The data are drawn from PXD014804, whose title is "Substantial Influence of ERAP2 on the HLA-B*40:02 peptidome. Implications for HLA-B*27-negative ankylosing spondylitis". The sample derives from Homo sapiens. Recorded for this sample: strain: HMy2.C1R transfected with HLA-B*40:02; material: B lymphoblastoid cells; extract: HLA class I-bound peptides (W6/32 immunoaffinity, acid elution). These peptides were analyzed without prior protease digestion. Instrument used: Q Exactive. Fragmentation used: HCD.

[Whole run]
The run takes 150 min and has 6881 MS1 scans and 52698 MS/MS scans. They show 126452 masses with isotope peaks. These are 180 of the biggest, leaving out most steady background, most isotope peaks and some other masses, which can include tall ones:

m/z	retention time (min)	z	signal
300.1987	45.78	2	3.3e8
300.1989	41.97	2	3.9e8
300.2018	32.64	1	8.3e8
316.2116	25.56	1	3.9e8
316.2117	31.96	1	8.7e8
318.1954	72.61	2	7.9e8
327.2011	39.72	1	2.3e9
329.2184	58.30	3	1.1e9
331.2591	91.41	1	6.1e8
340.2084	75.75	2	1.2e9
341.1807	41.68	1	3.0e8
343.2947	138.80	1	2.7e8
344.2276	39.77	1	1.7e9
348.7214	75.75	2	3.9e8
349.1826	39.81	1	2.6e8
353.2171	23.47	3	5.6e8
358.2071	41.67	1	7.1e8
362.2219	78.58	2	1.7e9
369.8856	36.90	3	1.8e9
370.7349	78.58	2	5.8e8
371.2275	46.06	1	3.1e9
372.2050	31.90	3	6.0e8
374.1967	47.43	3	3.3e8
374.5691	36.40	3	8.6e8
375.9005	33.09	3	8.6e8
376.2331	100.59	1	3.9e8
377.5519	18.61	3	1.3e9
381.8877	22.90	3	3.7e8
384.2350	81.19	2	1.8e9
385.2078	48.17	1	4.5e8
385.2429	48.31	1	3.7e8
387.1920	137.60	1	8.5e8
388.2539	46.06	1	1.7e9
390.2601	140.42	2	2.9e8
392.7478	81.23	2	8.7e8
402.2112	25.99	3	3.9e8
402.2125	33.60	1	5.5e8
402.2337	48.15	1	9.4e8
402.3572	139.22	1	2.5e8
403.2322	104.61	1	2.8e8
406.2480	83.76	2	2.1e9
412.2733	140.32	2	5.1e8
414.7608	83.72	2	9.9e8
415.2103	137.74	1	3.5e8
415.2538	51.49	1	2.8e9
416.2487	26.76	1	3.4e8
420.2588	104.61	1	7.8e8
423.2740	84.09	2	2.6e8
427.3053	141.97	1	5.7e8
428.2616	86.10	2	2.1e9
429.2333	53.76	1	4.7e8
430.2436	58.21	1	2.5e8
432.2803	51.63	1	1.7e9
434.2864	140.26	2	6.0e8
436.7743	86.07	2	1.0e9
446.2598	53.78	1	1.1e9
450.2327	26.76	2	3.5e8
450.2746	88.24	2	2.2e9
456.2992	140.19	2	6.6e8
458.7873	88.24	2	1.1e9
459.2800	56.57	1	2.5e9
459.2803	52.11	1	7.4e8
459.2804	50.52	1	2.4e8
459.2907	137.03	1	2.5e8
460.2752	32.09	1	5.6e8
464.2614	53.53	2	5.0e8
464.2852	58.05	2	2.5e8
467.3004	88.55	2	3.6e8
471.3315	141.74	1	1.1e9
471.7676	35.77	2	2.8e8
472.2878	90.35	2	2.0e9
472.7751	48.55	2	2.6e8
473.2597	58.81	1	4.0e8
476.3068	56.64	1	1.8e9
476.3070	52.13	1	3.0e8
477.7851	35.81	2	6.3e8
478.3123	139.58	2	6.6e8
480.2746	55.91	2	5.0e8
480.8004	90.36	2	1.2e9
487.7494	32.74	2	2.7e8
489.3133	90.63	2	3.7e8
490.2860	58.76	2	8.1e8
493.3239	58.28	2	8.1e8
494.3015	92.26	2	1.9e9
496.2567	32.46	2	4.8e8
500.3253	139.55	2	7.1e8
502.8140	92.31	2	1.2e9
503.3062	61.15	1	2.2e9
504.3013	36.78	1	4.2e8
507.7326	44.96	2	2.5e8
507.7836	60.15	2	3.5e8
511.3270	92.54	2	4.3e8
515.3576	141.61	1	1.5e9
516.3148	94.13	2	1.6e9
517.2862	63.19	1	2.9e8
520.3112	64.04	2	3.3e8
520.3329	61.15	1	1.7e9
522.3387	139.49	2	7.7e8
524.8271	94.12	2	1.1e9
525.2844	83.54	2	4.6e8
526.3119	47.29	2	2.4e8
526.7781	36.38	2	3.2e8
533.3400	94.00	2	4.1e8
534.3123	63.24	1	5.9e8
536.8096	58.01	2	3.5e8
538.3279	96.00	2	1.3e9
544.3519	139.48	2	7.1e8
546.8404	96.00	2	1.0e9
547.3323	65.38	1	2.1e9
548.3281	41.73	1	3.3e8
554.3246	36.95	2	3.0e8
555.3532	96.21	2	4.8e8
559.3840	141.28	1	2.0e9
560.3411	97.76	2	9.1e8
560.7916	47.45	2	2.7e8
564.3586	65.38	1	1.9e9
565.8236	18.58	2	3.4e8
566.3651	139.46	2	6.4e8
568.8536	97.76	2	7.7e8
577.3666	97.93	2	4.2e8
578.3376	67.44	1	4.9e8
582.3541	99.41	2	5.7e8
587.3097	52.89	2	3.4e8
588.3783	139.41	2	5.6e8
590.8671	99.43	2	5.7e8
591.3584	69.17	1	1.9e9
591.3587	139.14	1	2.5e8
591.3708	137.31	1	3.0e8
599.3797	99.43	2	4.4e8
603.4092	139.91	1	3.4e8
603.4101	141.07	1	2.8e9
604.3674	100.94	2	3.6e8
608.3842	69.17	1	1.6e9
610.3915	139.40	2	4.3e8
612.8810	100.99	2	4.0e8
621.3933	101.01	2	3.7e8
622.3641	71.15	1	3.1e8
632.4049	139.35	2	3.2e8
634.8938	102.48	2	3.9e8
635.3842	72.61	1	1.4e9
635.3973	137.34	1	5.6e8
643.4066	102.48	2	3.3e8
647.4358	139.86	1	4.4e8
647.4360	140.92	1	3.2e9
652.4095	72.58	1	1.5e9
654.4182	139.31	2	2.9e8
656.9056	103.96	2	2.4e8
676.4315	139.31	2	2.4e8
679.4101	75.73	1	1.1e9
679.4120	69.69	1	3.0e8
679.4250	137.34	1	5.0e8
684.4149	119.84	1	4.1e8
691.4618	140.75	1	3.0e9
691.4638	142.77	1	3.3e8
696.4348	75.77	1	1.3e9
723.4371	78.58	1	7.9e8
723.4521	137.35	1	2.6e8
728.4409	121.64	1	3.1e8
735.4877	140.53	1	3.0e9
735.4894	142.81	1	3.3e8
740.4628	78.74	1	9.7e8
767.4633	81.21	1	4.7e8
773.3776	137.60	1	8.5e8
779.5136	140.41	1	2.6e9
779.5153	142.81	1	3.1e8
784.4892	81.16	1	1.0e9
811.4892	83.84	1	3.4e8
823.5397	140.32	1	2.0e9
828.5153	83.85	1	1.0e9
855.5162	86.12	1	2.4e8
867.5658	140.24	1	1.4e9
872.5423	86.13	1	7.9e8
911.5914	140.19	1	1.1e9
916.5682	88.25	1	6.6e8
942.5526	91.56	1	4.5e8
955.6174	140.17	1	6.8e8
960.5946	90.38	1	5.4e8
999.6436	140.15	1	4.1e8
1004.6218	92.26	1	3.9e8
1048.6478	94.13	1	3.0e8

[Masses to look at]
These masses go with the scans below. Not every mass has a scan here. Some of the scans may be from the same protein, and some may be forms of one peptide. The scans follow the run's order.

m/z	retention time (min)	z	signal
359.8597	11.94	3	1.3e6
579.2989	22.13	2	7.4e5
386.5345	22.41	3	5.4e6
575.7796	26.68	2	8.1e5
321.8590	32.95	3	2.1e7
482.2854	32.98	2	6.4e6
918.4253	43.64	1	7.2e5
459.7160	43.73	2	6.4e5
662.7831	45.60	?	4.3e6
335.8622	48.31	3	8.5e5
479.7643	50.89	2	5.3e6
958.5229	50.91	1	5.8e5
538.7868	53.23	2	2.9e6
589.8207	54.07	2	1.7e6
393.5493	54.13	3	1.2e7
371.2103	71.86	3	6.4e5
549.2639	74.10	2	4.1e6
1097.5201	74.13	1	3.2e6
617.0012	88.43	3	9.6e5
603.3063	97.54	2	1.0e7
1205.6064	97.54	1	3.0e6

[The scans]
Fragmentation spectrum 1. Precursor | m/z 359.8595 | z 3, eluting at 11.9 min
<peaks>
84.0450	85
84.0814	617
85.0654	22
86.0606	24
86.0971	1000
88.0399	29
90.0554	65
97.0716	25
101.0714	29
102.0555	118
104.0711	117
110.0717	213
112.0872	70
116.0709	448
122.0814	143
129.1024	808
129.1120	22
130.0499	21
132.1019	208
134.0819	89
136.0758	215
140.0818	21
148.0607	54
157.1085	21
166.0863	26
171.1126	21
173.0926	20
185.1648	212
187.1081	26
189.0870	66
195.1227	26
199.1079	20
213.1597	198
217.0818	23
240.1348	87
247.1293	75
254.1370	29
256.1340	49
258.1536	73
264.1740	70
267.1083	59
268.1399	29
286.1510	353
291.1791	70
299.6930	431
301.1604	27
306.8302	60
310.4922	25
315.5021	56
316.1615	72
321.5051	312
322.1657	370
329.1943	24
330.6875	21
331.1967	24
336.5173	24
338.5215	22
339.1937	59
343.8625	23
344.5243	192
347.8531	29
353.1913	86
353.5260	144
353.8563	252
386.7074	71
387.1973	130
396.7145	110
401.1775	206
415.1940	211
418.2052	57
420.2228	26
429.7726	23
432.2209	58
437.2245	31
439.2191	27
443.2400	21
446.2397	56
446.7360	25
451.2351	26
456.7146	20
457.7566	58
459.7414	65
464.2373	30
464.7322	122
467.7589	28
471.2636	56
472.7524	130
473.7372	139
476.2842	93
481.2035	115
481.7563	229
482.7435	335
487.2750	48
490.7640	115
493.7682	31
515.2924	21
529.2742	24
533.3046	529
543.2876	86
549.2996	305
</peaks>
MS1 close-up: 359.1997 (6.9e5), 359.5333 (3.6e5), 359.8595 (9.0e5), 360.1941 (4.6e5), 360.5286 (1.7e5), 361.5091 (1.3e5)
Labelled peaks: 132.1019 = y(1), 549.2996 = y(5), 396.7145 = y(7)^2, 286.1510 = b(2), 401.1775 = b(3), 529.2742 = b(4), 386.7074 = b(6)^2, 473.7372 = b(8)^2, 330.6875 = y(6)-17^2, 268.1399 = b(2)-18, 256.1340 = b(4)-18^2, 464.7322 = b(8)-18^2, 129.1120 = a(1), 258.1536 = a(2), 353.8563 = prec-18^3, 418.2052 = int(SRSS), 84.0450 = Imm-E-18, 84.0814 = Imm-K-17, 86.0971 = Imm-L/I, 88.0399 = Imm-D, 102.0555 = Imm-E, 112.0872 = Imm-R-17
Sequence: REDKSRSSL - 99%
Source protein: Nipped-B-like protein (NIPBL, Q6KC79)

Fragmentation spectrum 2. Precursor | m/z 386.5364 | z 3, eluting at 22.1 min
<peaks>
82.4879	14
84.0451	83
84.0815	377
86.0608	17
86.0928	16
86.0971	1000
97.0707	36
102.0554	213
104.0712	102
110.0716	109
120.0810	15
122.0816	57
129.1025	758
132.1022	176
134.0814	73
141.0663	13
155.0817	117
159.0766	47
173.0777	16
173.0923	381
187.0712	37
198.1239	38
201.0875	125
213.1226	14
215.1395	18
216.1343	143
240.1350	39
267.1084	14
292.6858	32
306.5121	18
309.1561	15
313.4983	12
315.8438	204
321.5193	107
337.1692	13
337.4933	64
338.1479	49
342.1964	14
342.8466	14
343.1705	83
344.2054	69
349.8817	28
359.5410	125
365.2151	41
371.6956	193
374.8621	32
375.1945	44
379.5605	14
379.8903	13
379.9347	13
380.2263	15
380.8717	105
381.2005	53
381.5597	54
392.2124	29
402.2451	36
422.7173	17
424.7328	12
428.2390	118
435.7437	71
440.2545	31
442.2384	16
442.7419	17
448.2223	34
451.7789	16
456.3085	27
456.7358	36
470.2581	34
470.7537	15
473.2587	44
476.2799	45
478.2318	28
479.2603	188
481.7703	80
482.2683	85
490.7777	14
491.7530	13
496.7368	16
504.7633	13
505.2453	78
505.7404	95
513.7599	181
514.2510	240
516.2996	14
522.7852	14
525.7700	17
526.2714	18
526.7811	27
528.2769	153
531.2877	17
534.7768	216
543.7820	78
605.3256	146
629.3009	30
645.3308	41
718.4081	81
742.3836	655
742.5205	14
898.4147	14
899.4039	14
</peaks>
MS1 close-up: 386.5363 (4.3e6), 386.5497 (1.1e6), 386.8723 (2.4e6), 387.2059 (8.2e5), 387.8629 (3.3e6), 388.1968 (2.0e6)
Labelled peaks: 132.1022 = y(1), 402.2451 = y(3), 531.2877 = y(4), 645.3308 = y(5), 742.3836 = y(6), 371.6956 = y(6)^2, 435.7437 = y(7)^2, 479.2603 = y(8)^2, 543.7820 = y(9)^2, 201.0875 = b(2), 470.2581 = y(8)-18^2, 534.7768 = y(9)-18^2, 505.2453 = b(9)-17^2, 173.0923 = a(2), 198.1239 = int(SK-18), 216.1343 = int(SK), 84.0451 = Imm-E-18, 84.0815 = Imm-K-17, 86.0971 = Imm-L/I, 102.0554 = Imm-E
Sequence: AESKPNENRL - 99%
Source protein: Nipped-B-like protein (NIPBL, Q6KC79)

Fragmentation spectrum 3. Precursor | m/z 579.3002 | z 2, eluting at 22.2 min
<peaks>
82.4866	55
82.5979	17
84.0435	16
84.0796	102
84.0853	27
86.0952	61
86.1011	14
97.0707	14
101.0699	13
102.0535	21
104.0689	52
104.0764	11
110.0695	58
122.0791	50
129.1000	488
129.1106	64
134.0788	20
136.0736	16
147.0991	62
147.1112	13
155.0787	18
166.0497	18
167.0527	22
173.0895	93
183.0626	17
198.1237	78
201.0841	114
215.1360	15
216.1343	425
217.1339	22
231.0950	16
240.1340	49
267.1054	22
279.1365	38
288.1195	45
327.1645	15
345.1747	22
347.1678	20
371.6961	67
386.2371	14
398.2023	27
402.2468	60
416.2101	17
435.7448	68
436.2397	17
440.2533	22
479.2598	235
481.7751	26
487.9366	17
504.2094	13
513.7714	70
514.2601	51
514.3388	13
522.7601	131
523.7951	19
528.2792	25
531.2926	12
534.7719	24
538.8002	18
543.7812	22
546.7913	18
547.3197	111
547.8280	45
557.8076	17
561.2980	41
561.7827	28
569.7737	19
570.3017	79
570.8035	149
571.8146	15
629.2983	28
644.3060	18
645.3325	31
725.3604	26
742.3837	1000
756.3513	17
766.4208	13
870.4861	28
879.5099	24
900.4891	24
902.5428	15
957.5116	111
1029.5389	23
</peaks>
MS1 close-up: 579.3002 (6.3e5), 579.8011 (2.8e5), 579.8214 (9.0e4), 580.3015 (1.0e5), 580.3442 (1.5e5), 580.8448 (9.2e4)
Same neutral mass as scan 2, at another charge and at about the same time. Recurring here: scan 2's y(3), y(4), y(5), y(6), y(6)^2, y(7)^2, y(8)^2 and y(9)^2.
Labelled peaks: 402.2468 = y(3), 531.2926 = y(4), 645.3325 = y(5), 742.3837 = y(6), 371.6961 = y(6)^2, 870.4861 = y(7), 435.7448 = y(7)^2, 957.5116 = y(8), 479.2598 = y(8)^2, 543.7812 = y(9)^2, 201.0841 = b(2), 288.1195 = b(3), 416.2101 = b(4), 756.3513 = b(7), 514.2601 = y(4)-17, 725.3604 = y(6)-17, 534.7719 = y(9)-18^2, 398.2023 = b(4)-18, 173.0895 = a(2), 198.1237 = int(SK-18), 216.1343 = int(SK), 327.1645 = int(ESK-18), 345.1747 = int(ESK), 84.0435 = Imm-E-18, 84.0796 = Imm-K-17, 86.0952 = Imm-L/I
Sequence: AESKPNENRL - 99%
Source protein: Nipped-B-like protein (NIPBL, Q6KC79)

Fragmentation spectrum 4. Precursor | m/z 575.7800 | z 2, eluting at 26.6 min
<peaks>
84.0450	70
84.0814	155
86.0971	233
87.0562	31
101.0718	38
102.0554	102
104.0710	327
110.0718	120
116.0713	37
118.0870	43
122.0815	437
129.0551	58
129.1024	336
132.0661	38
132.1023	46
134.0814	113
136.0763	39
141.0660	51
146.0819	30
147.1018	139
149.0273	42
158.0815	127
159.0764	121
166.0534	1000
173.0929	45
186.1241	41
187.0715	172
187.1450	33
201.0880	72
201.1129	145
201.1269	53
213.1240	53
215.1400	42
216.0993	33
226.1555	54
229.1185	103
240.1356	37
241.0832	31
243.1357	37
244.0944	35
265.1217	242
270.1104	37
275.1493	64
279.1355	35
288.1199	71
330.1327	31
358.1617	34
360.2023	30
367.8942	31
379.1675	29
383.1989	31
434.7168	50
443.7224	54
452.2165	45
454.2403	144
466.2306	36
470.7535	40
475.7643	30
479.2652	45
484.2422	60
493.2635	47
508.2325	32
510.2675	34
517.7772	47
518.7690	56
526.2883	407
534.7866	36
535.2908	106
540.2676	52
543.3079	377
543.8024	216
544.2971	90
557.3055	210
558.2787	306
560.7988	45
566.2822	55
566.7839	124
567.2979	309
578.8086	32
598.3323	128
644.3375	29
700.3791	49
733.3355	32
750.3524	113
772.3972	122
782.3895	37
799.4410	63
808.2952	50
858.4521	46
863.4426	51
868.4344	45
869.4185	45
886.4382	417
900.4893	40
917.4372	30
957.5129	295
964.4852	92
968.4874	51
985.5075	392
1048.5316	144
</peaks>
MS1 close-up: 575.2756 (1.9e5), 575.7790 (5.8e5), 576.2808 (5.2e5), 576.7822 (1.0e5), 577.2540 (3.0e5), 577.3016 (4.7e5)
Labelled peaks: 166.0534 = y(1), 265.1217 = y(2), 379.1675 = y(3), 750.3524 = y(6), 863.4426 = y(7), 964.4852 = y(8), 187.0715 = b(2), 288.1199 = b(3), 557.3055 = b(5), 644.3375 = b(6), 772.3972 = b(7), 886.4382 = b(8), 443.7224 = b(8)^2, 985.5075 = b(9), 733.3355 = y(6)-17, 799.4410 = y(7)-64, 900.4893 = y(8)-64, 270.1104 = b(3)-18, 868.4344 = b(8)-18, 869.4185 = b(8)-17, 434.7168 = b(8)-18^2, 968.4874 = b(9)-17, 159.0764 = a(2), 957.5129 = a(9), 84.0450 = Imm-E-18, 86.0971 = Imm-L/I, 87.0562 = Imm-N, 101.0718 = Imm-Q, 102.0554 = Imm-E
Sequence: GETIRSQNVM[Oxidation] - 99%
Source protein: T-complex protein 1 subunit alpha (TCP1, P17987)

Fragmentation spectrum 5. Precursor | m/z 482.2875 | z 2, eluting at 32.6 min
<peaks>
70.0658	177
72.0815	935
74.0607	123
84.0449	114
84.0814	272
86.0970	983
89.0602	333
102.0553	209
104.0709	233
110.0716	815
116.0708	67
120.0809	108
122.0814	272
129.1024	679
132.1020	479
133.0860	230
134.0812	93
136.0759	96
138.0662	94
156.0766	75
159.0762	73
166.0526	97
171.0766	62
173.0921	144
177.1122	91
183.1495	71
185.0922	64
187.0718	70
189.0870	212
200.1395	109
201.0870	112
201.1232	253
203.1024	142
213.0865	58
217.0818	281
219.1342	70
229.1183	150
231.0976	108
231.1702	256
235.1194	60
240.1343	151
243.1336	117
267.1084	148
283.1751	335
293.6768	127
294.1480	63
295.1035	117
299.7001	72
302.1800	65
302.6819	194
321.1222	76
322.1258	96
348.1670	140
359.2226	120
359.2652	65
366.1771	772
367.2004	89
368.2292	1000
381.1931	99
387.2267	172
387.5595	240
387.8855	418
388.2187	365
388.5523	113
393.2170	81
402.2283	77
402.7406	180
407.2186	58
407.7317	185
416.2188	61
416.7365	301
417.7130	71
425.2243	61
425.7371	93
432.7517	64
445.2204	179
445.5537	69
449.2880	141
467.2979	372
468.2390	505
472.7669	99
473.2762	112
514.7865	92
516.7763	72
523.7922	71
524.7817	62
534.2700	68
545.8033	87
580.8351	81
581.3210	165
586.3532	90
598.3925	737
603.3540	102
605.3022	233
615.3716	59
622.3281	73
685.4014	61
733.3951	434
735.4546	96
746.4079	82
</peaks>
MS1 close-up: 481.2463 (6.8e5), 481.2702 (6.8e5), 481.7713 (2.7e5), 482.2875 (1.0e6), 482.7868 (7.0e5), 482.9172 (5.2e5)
Labelled peaks: 132.1020 = y(1), 231.1702 = y(2), 359.2652 = y(3), 598.3925 = y(6), 299.7001 = y(6)^2, 735.4546 = y(7), 368.2292 = y(7)^2, 432.7517 = y(8)^2, 229.1183 = b(2), 366.1771 = b(3), 534.2700 = b(5), 605.3022 = b(6), 733.3951 = b(7), 367.2004 = b(7)^2, 416.7365 = b(8)^2, 348.1670 = b(3)-18, 445.2204 = b(4)-18, 294.1480 = b(6)-18^2, 407.7317 = b(8)-18^2, 201.1232 = a(2), 473.2762 = prec-18^2, 200.1395 = int(AK), 235.1194 = int(HP), 240.1343 = int(PAA), 267.1084 = int(EH), 467.2979 = int(PAAKV), 70.0658 = Imm-P, 72.0815 = Imm-V, 84.0449 = Imm-E-18, 84.0814 = Imm-K-17, 86.0970 = Imm-L/I, 102.0553 = Imm-E, 110.0716 = Imm-H
Sequence: VEHPAAKVL - 99%
Source protein: T-complex protein 1 subunit alpha (TCP1, P17987)

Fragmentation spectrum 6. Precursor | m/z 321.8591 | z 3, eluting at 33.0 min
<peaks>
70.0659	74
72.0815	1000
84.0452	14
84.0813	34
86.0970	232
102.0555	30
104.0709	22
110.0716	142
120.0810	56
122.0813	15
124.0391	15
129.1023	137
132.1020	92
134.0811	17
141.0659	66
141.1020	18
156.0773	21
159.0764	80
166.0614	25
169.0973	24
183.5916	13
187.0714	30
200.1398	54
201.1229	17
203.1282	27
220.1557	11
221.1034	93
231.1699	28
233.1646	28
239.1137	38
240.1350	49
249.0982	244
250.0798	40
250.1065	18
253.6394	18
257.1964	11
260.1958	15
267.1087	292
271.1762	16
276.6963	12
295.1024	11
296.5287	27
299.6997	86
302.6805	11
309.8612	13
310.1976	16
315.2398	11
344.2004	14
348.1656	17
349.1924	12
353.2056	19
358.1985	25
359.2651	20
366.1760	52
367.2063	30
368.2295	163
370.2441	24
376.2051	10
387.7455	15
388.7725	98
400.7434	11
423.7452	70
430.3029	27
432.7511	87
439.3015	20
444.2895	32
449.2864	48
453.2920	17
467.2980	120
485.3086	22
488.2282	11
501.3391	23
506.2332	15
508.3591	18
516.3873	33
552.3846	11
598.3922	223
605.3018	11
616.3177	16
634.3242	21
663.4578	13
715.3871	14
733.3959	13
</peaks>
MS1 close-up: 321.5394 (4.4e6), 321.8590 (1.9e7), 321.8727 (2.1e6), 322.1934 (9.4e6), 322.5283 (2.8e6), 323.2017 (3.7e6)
The same neutral mass as scan 5, at another charge and at about the same time. Shared peaks include that scan's b(7)^2, y(1), y(2), y(3), y(6), y(6)^2, y(7)^2 and y(8)^2.
Labelled peaks: 132.1020 = y(1), 231.1699 = y(2), 359.2651 = y(3), 430.3029 = y(4), 501.3391 = y(5), 598.3922 = y(6), 299.6997 = y(6)^2, 368.2295 = y(7)^2, 432.7511 = y(8)^2, 366.1760 = b(3), 183.5916 = b(3)^2, 605.3018 = b(6), 733.3959 = b(7), 367.2063 = b(7)^2, 423.7452 = y(8)-18^2, 348.1656 = b(3)-18, 715.3871 = b(7)-18, 358.1985 = b(7)-18^2, 201.1229 = a(2), 141.1020 = int(PA-28), 169.0973 = int(PA), 200.1398 = int(AK), 239.1137 = int(EH-28), 240.1350 = int(PAA), 249.0982 = int(EH-18), 267.1087 = int(EH), 271.1762 = int(AAK), 370.2441 = int(AAKV), 467.2980 = int(PAAKV), 70.0659 = Imm-P, 72.0815 = Imm-V, 84.0452 = Imm-E-18, 84.0813 = Imm-K-17, 86.0970 = Imm-L/I, 102.0555 = Imm-E, 110.0716 = Imm-H
Sequence: VEHPAAKVL - 99%
Source protein: T-complex protein 1 subunit alpha (TCP1, P17987)

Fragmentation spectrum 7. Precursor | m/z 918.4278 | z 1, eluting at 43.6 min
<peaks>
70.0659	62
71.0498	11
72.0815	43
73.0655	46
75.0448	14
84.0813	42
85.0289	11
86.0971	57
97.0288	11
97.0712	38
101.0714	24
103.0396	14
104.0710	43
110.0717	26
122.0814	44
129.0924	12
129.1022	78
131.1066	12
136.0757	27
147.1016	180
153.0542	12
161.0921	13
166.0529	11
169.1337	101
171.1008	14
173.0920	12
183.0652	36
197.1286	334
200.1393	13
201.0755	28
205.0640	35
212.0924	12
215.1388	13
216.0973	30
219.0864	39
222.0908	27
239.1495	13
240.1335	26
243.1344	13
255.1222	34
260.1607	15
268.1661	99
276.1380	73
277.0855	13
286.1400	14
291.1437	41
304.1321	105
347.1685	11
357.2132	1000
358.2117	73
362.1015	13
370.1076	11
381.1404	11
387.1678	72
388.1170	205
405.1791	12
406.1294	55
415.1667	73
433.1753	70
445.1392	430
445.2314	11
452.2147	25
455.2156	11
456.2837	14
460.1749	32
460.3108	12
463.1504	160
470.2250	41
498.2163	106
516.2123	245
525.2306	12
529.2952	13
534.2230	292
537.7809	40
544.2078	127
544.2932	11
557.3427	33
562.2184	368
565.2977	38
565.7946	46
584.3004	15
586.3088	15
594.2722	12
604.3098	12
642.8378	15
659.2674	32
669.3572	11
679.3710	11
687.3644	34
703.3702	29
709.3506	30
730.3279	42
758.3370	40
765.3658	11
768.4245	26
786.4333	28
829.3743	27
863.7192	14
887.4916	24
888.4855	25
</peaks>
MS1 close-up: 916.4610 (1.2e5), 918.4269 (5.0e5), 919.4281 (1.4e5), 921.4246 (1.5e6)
Labelled peaks: 161.0921 = y(2), 260.1607 = y(3), 357.2132 = y(4), 456.2837 = y(5), 406.1294 = b(3), 463.1504 = b(4), 562.2184 = b(5), 659.2674 = b(6), 758.3370 = b(7), 829.3743 = b(8), 445.1392 = b(4)-18, 498.2163 = b(5)-64, 544.2078 = b(5)-18, 534.2230 = a(5), 268.1661 = int(PVA), 304.1321 = int(M[Oxidation]GV), 433.1753 = int(EM[Oxidation]GV), 70.0659 = Imm-P, 72.0815 = Imm-V
Sequence: EEM[Oxidation]GVPVAA - 99%
Source protein: HAUS augmin-like complex subunit 5 (HAUS5, O94927)

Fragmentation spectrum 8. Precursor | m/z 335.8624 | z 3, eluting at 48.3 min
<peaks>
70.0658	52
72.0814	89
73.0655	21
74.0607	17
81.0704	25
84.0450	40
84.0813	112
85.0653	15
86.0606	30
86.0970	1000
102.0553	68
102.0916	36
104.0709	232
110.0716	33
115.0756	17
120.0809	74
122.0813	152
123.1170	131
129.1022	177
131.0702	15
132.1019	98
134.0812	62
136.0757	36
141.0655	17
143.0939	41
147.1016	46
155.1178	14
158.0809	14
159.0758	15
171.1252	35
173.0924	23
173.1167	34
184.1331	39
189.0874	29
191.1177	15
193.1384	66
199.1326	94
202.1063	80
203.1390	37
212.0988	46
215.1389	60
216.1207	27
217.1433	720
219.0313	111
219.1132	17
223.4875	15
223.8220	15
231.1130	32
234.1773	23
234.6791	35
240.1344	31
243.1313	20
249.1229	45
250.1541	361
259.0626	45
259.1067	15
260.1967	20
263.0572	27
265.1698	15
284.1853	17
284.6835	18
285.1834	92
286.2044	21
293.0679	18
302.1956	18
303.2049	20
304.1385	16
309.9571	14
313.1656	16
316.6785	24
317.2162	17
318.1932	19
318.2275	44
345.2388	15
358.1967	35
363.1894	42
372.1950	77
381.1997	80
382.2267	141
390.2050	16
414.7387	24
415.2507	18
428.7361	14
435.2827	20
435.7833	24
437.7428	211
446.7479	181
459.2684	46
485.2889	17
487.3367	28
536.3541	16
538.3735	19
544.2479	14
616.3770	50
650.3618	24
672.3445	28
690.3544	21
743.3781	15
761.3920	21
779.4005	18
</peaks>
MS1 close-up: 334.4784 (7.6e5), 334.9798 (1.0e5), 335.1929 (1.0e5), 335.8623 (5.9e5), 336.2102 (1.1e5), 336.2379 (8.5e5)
Labelled peaks: 132.1019 = y(1), 203.1390 = y(2), 487.3367 = y(4), 616.3770 = y(5), 382.2267 = y(6)^2, 446.7479 = y(7)^2, 243.1313 = b(2), 390.2050 = b(3), 437.7428 = b(7)^2, 372.1950 = b(3)-18, 428.7361 = b(7)-18^2, 215.1389 = a(2), 84.0450 = Imm-E-18, 84.0813 = Imm-K-17, 86.0970 = Imm-L/I, 102.0553 = Imm-E, 120.0809 = Imm-F
Sequence: IEFERKAL - 99%
Source protein: Putative RNA polymerase II subunit B1 CTD phosphatase RPAP2 (RPAP2, Q8IXW5)

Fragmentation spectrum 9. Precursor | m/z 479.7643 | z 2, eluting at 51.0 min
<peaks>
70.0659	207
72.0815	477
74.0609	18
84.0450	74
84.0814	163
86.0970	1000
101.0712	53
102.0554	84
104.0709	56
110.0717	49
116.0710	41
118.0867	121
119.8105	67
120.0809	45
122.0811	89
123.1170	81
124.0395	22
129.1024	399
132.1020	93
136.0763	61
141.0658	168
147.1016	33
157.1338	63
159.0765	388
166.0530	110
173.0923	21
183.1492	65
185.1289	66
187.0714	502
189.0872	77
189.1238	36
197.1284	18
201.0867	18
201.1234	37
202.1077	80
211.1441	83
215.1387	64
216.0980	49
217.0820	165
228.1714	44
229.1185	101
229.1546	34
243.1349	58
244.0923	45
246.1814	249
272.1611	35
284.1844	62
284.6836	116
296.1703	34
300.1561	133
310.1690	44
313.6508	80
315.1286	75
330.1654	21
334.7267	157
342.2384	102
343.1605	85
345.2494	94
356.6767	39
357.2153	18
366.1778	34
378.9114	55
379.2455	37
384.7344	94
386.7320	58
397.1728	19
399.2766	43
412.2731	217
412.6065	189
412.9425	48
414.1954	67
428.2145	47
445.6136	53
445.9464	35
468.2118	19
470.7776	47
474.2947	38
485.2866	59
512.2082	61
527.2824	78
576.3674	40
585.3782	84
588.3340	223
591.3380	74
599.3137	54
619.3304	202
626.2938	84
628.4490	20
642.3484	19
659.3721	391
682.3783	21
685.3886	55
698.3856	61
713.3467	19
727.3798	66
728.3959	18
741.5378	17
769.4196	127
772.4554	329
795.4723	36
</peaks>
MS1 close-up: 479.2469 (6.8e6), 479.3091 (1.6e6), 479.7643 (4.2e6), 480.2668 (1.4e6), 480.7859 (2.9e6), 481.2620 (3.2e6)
Labelled peaks: 118.0867 = y(1), 246.1814 = y(2), 345.2494 = y(3), 474.2947 = y(4), 588.3340 = y(5), 659.3721 = y(6), 772.4554 = y(7), 386.7320 = y(7)^2, 187.0714 = b(2), 300.1561 = b(3), 713.3467 = b(7), 228.1714 = y(2)-18, 229.1546 = y(2)-17, 642.3484 = y(6)-17, 468.2118 = b(5)-17, 159.0765 = a(2), 272.1611 = a(3), 157.1338 = int(LA-28), 185.1289 = int(LA), 201.1234 = int(EV-28), 215.1387 = int(EL-28), 216.0980 = int(NE-28), 229.1185 = int(EV), 243.1349 = int(EL), 244.0923 = int(NE), 315.1286 = int(ANE), 343.1605 = int(NEV), 357.2153 = int(EVK), 414.1954 = int(ANEV), 428.2145 = int(ELAN), 72.0815 = Imm-V, 84.0450 = Imm-E-18, 84.0814 = Imm-K-17, 86.0970 = Imm-L/I, 102.0554 = Imm-E
Sequence: GELANEVKV - 99%
Source protein: Myosin-9 (MYH9, P35579)

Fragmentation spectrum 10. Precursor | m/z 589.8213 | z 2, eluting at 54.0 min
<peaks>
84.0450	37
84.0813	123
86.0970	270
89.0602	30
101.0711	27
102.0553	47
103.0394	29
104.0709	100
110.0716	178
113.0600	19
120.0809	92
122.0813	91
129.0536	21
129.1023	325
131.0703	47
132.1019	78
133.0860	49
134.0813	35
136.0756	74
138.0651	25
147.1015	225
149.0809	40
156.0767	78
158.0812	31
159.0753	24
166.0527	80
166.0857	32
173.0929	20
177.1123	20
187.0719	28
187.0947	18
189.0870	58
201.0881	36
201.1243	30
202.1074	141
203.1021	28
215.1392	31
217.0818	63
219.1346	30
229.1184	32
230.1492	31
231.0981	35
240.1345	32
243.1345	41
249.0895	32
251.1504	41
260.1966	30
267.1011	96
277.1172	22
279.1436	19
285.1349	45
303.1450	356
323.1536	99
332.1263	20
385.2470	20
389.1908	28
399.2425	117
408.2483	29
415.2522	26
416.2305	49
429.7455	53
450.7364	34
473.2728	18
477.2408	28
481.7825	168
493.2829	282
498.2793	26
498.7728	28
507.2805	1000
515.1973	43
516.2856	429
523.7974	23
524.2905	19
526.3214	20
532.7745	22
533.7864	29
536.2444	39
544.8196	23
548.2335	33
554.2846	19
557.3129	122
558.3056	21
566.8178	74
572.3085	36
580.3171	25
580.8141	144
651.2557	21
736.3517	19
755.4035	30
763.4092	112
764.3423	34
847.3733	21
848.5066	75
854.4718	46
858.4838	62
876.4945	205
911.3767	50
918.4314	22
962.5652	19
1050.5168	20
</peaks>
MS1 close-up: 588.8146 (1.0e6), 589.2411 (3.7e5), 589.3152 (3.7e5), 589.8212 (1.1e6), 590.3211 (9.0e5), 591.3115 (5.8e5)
Labelled peaks: 166.0857 = y(1), 303.1450 = y(2), 416.2305 = y(3), 962.5652 = y(7), 481.7825 = y(7)^2, 217.0818 = b(2), 536.2444 = b(4), 763.4092 = b(6), 876.4945 = b(7), 507.2805 = b(8)^2, 285.1349 = y(2)-18, 473.2728 = y(7)-17^2, 858.4838 = b(7)-18, 429.7455 = b(7)-18^2, 498.2793 = b(8)-18^2, 189.0870 = a(2), 580.8141 = prec-18^2, 251.1504 = int(IH), 84.0450 = Imm-E-18, 84.0813 = Imm-K-17, 86.0970 = Imm-L/I, 102.0553 = Imm-E, 110.0716 = Imm-H, 120.0809 = Imm-F, 136.0756 = Imm-Y
Sequence: SEYRVKIHF - 99%
Source protein: Rho GDP-dissociation inhibitor 2 (ARHGDIB, P52566)

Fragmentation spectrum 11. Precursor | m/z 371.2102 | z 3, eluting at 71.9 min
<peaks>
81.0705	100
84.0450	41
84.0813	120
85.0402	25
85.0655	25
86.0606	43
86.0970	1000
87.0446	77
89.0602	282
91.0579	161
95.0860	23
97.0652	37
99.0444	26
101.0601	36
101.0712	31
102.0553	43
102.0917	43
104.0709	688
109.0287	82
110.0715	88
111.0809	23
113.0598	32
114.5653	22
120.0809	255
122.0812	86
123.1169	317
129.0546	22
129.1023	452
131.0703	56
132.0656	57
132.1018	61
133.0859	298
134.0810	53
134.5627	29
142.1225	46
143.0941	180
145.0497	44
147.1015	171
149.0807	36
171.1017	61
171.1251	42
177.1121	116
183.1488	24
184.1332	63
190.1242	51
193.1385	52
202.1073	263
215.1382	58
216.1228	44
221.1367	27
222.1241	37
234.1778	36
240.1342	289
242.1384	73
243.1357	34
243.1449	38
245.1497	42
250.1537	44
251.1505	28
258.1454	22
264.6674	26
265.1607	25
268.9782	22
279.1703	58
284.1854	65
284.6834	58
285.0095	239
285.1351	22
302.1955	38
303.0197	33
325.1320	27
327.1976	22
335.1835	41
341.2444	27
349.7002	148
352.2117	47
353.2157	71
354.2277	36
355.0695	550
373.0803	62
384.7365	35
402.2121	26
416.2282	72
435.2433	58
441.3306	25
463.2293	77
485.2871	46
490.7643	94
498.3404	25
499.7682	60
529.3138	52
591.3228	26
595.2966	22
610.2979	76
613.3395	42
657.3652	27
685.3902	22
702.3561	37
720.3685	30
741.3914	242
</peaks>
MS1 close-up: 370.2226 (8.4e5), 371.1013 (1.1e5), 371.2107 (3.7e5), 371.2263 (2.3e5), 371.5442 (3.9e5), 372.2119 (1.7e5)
Labelled peaks: 132.1018 = y(1), 279.1703 = y(2), 416.2282 = y(3), 529.3138 = y(4), 265.1607 = y(4)^2, 741.3914 = y(6), 435.2433 = y(7)^2, 499.7682 = y(8)^2, 243.1357 = b(2), 490.7643 = b(8)^2, 353.2157 = b(3)-18, 177.1121 = b(3)-18^2, 215.1382 = a(2), 463.2293 = int(PDIH), 610.2979 = int(PDIHF), 84.0450 = Imm-E-18, 84.0813 = Imm-K-17, 86.0970 = Imm-L/I, 102.0553 = Imm-E, 110.0715 = Imm-H, 120.0809 = Imm-F
Sequence: IEKPDIHFL - 99%
Source protein: Sialic acid-binding Ig-like lectin 5 (SIGLEC5, O15389) (or a close relative)

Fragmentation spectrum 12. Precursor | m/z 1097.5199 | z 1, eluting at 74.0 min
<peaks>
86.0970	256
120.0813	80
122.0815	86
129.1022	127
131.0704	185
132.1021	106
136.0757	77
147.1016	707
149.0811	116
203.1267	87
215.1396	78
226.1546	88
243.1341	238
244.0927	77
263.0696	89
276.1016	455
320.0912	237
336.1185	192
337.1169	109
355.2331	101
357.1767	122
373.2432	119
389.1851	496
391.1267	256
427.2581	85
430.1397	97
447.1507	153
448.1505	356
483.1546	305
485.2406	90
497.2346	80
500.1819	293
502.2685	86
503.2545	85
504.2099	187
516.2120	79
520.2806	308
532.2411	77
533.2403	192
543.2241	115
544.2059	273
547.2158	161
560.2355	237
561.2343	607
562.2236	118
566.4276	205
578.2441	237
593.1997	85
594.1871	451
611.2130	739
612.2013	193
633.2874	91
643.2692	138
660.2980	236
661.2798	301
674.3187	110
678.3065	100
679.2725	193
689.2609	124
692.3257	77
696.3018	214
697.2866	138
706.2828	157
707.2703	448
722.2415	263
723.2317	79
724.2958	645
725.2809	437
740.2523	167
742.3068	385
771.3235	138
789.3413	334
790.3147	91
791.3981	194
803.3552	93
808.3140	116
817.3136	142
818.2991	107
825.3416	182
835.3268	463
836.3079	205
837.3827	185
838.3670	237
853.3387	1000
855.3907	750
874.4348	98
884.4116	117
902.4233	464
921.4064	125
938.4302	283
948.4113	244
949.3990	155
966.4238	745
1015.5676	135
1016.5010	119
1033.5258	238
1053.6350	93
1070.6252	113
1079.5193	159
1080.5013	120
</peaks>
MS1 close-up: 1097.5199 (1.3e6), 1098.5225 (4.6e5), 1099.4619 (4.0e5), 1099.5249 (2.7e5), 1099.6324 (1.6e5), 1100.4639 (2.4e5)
Labelled peaks: 132.1021 = y(1), 373.2432 = y(3), 520.2806 = y(4), 692.3257 = y(6), 855.3907 = y(7), 243.1341 = b(2), 578.2441 = b(5), 725.2809 = b(6), 853.3387 = b(7), 966.4238 = b(8), 355.2331 = y(3)-18, 502.2685 = y(4)-18, 503.2545 = y(4)-17, 674.3187 = y(6)-18, 791.3981 = y(7)-64, 837.3827 = y(7)-18, 838.3670 = y(7)-17, 560.2355 = b(5)-18, 661.2798 = b(6)-64, 707.2703 = b(6)-18, 789.3413 = b(7)-64, 835.3268 = b(7)-18, 836.3079 = b(7)-17, 902.4233 = b(8)-64, 948.4113 = b(8)-18, 949.3990 = b(8)-17, 215.1396 = a(2), 697.2866 = a(6), 825.3416 = a(7), 938.4302 = a(8), 1033.5258 = prec-64, 1079.5193 = prec-18, 1080.5013 = prec-17, 320.0912 = int(GDM[Oxidation]), 336.1185 = int(YGD), 389.1851 = int(M[Oxidation]QL), 391.1267 = int(DM[Oxidation]Q), 448.1505 = int(GDM[Oxidation]Q), 483.1546 = int(YGDM[Oxidation]), 504.2099 = int(DM[Oxidation]QL), 86.0970 = Imm-L/I, 136.0757 = Imm-Y
Sequence: IEYGDM[Oxidation]QLI - 99%
Source protein: 6-phosphogluconate dehydrogenase, decarboxylating (PGD, P52209)

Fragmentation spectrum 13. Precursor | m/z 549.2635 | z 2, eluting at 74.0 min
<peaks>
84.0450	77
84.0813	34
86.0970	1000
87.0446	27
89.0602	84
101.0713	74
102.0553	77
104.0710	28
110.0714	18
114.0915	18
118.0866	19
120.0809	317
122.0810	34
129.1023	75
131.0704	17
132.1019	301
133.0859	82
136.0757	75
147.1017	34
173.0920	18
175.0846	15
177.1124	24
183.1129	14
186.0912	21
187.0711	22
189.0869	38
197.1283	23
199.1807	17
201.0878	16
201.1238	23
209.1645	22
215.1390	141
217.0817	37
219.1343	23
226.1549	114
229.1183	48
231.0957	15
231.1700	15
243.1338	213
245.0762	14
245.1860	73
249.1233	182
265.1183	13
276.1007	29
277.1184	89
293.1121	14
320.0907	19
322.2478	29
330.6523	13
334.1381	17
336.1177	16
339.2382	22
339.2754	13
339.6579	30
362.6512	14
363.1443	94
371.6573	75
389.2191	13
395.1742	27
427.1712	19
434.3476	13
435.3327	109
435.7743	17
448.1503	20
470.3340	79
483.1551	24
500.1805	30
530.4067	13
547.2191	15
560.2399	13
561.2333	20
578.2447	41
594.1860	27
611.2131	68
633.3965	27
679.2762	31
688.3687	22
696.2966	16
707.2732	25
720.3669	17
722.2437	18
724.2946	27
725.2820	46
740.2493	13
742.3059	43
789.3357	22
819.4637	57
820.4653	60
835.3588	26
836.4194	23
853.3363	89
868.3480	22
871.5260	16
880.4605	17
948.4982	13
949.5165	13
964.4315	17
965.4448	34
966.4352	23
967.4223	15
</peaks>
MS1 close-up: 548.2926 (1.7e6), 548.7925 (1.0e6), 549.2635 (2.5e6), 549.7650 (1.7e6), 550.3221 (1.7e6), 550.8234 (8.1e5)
The same neutral mass as scan 12, at another charge and at about the same time. Shared peaks include scan 12's b(2), b(5), b(6), b(7) and y(1).
Labelled peaks: 132.1019 = y(1), 245.1860 = y(2), 243.1338 = b(2), 578.2447 = b(5), 725.2820 = b(6), 853.3363 = b(7), 114.0915 = y(1)-18, 560.2399 = b(5)-18, 707.2732 = b(6)-18, 789.3357 = b(7)-64, 215.1390 = a(2), 320.0907 = int(GDM[Oxidation]), 336.1177 = int(YGD), 448.1503 = int(GDM[Oxidation]Q), 483.1551 = int(YGDM[Oxidation]), 84.0450 = Imm-E-18, 86.0970 = Imm-L/I, 101.0713 = Imm-Q, 102.0553 = Imm-E, 136.0757 = Imm-Y
Sequence: IEYGDM[Oxidation]QLI - 99%
Source protein: 6-phosphogluconate dehydrogenase, decarboxylating (PGD, P52209)

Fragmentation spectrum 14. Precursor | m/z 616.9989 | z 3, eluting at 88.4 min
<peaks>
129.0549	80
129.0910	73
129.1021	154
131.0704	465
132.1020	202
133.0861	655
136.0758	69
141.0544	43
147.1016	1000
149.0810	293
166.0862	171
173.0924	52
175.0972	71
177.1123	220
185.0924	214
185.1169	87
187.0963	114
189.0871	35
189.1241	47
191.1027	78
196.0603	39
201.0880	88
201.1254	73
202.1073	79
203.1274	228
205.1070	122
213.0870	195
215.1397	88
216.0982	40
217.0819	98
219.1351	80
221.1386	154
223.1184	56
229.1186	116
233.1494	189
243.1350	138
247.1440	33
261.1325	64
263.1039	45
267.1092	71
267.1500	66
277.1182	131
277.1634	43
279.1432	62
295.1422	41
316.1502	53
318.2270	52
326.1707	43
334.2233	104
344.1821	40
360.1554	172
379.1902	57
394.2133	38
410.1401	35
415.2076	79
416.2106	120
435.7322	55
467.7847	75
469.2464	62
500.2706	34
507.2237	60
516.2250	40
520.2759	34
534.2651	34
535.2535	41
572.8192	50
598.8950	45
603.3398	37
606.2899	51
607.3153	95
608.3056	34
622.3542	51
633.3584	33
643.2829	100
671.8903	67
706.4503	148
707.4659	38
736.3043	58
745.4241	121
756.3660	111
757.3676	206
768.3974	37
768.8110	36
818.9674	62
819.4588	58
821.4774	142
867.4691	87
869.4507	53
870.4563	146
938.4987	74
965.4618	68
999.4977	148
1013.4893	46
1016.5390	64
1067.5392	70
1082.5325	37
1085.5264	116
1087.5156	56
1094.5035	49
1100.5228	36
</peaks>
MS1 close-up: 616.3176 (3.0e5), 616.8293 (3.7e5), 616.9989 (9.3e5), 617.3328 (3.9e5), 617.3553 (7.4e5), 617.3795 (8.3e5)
Labelled peaks: 191.1027 = y(2), 603.3398 = y(6), 1016.5390 = y(10), 572.8192 = y(11)^2, 622.3542 = y(12)^2, 671.8903 = y(13)^2, 745.4241 = y(14)^2, 213.0870 = b(2), 360.1554 = b(3), 507.2237 = b(4), 606.2899 = b(5), 173.0924 = y(2)-18, 185.0924 = a(2)
Sequence: DPFFVVKGEVQKAVNTA - 90%
Source protein: Syntaxin-6 (STX6, O43752)

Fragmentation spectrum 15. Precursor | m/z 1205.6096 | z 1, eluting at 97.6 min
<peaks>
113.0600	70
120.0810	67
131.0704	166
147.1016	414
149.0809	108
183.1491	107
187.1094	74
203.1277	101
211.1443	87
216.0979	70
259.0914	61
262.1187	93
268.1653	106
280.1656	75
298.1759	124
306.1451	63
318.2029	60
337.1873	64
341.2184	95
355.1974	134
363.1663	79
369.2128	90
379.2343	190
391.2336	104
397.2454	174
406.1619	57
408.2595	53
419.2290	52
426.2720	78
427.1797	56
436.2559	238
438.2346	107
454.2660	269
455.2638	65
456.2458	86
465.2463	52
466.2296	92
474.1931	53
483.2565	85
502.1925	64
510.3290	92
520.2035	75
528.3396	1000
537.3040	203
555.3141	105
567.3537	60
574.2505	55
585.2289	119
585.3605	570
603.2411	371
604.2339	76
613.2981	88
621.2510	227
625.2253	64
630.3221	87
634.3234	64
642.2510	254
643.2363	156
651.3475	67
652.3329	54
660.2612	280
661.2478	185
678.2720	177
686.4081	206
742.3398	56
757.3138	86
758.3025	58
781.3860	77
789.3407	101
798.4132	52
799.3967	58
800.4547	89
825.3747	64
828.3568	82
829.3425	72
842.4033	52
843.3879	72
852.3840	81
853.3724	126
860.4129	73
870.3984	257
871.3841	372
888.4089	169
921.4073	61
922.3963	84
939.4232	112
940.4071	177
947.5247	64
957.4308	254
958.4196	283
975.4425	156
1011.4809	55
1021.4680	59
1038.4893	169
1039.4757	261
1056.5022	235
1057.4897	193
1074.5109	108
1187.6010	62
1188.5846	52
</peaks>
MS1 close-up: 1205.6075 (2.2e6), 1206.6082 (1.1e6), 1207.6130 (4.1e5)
Labelled peaks: 318.2029 = y(3), 528.3396 = y(5), 585.3605 = y(6), 686.4081 = y(7), 800.4547 = y(8), 947.5247 = y(9), 259.0914 = b(2), 406.1619 = b(3), 520.2035 = b(4), 621.2510 = b(5), 678.2720 = b(6), 888.4089 = b(8), 975.4425 = b(9), 1074.5109 = b(10), 510.3290 = y(5)-18, 567.3537 = y(6)-18, 603.2411 = b(5)-18, 660.2612 = b(6)-18, 661.2478 = b(6)-17, 757.3138 = b(7)-18, 758.3025 = b(7)-17, 870.3984 = b(8)-18, 871.3841 = b(8)-17, 957.4308 = b(9)-18, 958.4196 = b(9)-17, 1056.5022 = b(10)-18, 1057.4897 = b(10)-17, 860.4129 = a(8), 1187.6010 = prec-18, 1188.5846 = prec-17, 183.1491 = int(PL-28), 187.1094 = int(SV), 211.1443 = int(PL), 216.0979 = int(NT), 262.1187 = int(FN), 268.1653 = int(GPL), 280.1656 = int(PLS-18), 298.1759 = int(PLS), 355.1974 = int(GPLS), 363.1663 = int(FNT), 369.2128 = int(TGPL), 397.2454 = int(PLSV), 120.0810 = Imm-F
Sequence: EEFNTGPLSVL - 99%
Source protein: Small nuclear ribonucleoprotein Sm D2 (SNRPD2, P62316)

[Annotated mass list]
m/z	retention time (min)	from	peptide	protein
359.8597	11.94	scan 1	REDKSRSSL	NIPBL
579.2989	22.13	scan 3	AESKPNENRL	NIPBL
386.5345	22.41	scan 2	AESKPNENRL	NIPBL
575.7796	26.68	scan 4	GETIRSQNVM[Oxidation]	TCP1
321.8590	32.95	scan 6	VEHPAAKVL	TCP1
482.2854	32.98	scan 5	VEHPAAKVL	TCP1
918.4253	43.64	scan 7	EEM[Oxidation]GVPVAA	HAUS5
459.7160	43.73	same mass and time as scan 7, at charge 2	EEM[Oxidation]GVPVAA	HAUS5
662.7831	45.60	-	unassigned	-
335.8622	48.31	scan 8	IEFERKAL	RPAP2
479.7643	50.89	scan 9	GELANEVKV	MYH9
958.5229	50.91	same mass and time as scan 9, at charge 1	GELANEVKV	MYH9
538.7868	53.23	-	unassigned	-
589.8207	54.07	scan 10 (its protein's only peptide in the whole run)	SEYRVKIHF	ARHGDIB (rests on one peptide)
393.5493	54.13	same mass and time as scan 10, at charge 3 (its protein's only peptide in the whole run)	SEYRVKIHF	ARHGDIB (rests on one peptide)
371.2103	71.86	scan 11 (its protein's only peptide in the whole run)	IEKPDIHFL	SIGLEC5 (or a close relative) (rests on one peptide)
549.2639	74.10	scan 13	IEYGDM[Oxidation]QLI	PGD
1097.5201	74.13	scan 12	IEYGDM[Oxidation]QLI	PGD
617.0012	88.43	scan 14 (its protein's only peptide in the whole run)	DPFFVVKGEVQKAVNTA	STX6 (rests on one peptide)
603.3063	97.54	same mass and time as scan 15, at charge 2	EEFNTGPLSVL	SNRPD2
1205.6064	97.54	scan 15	EEFNTGPLSVL	SNRPD2

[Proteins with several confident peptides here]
- Scans 1, 2 and 3: 2 peptides of Nipped-B-like protein (NIPBL, Q6KC79). These scans cover residues 621-630 and 1020-1028 of its 2804 residues.
- Scans 4, 5 and 6: 2 peptides of T-complex protein 1 subunit alpha (TCP1, P17987). These scans cover residues 14-23 and 67-75 of its 556 residues.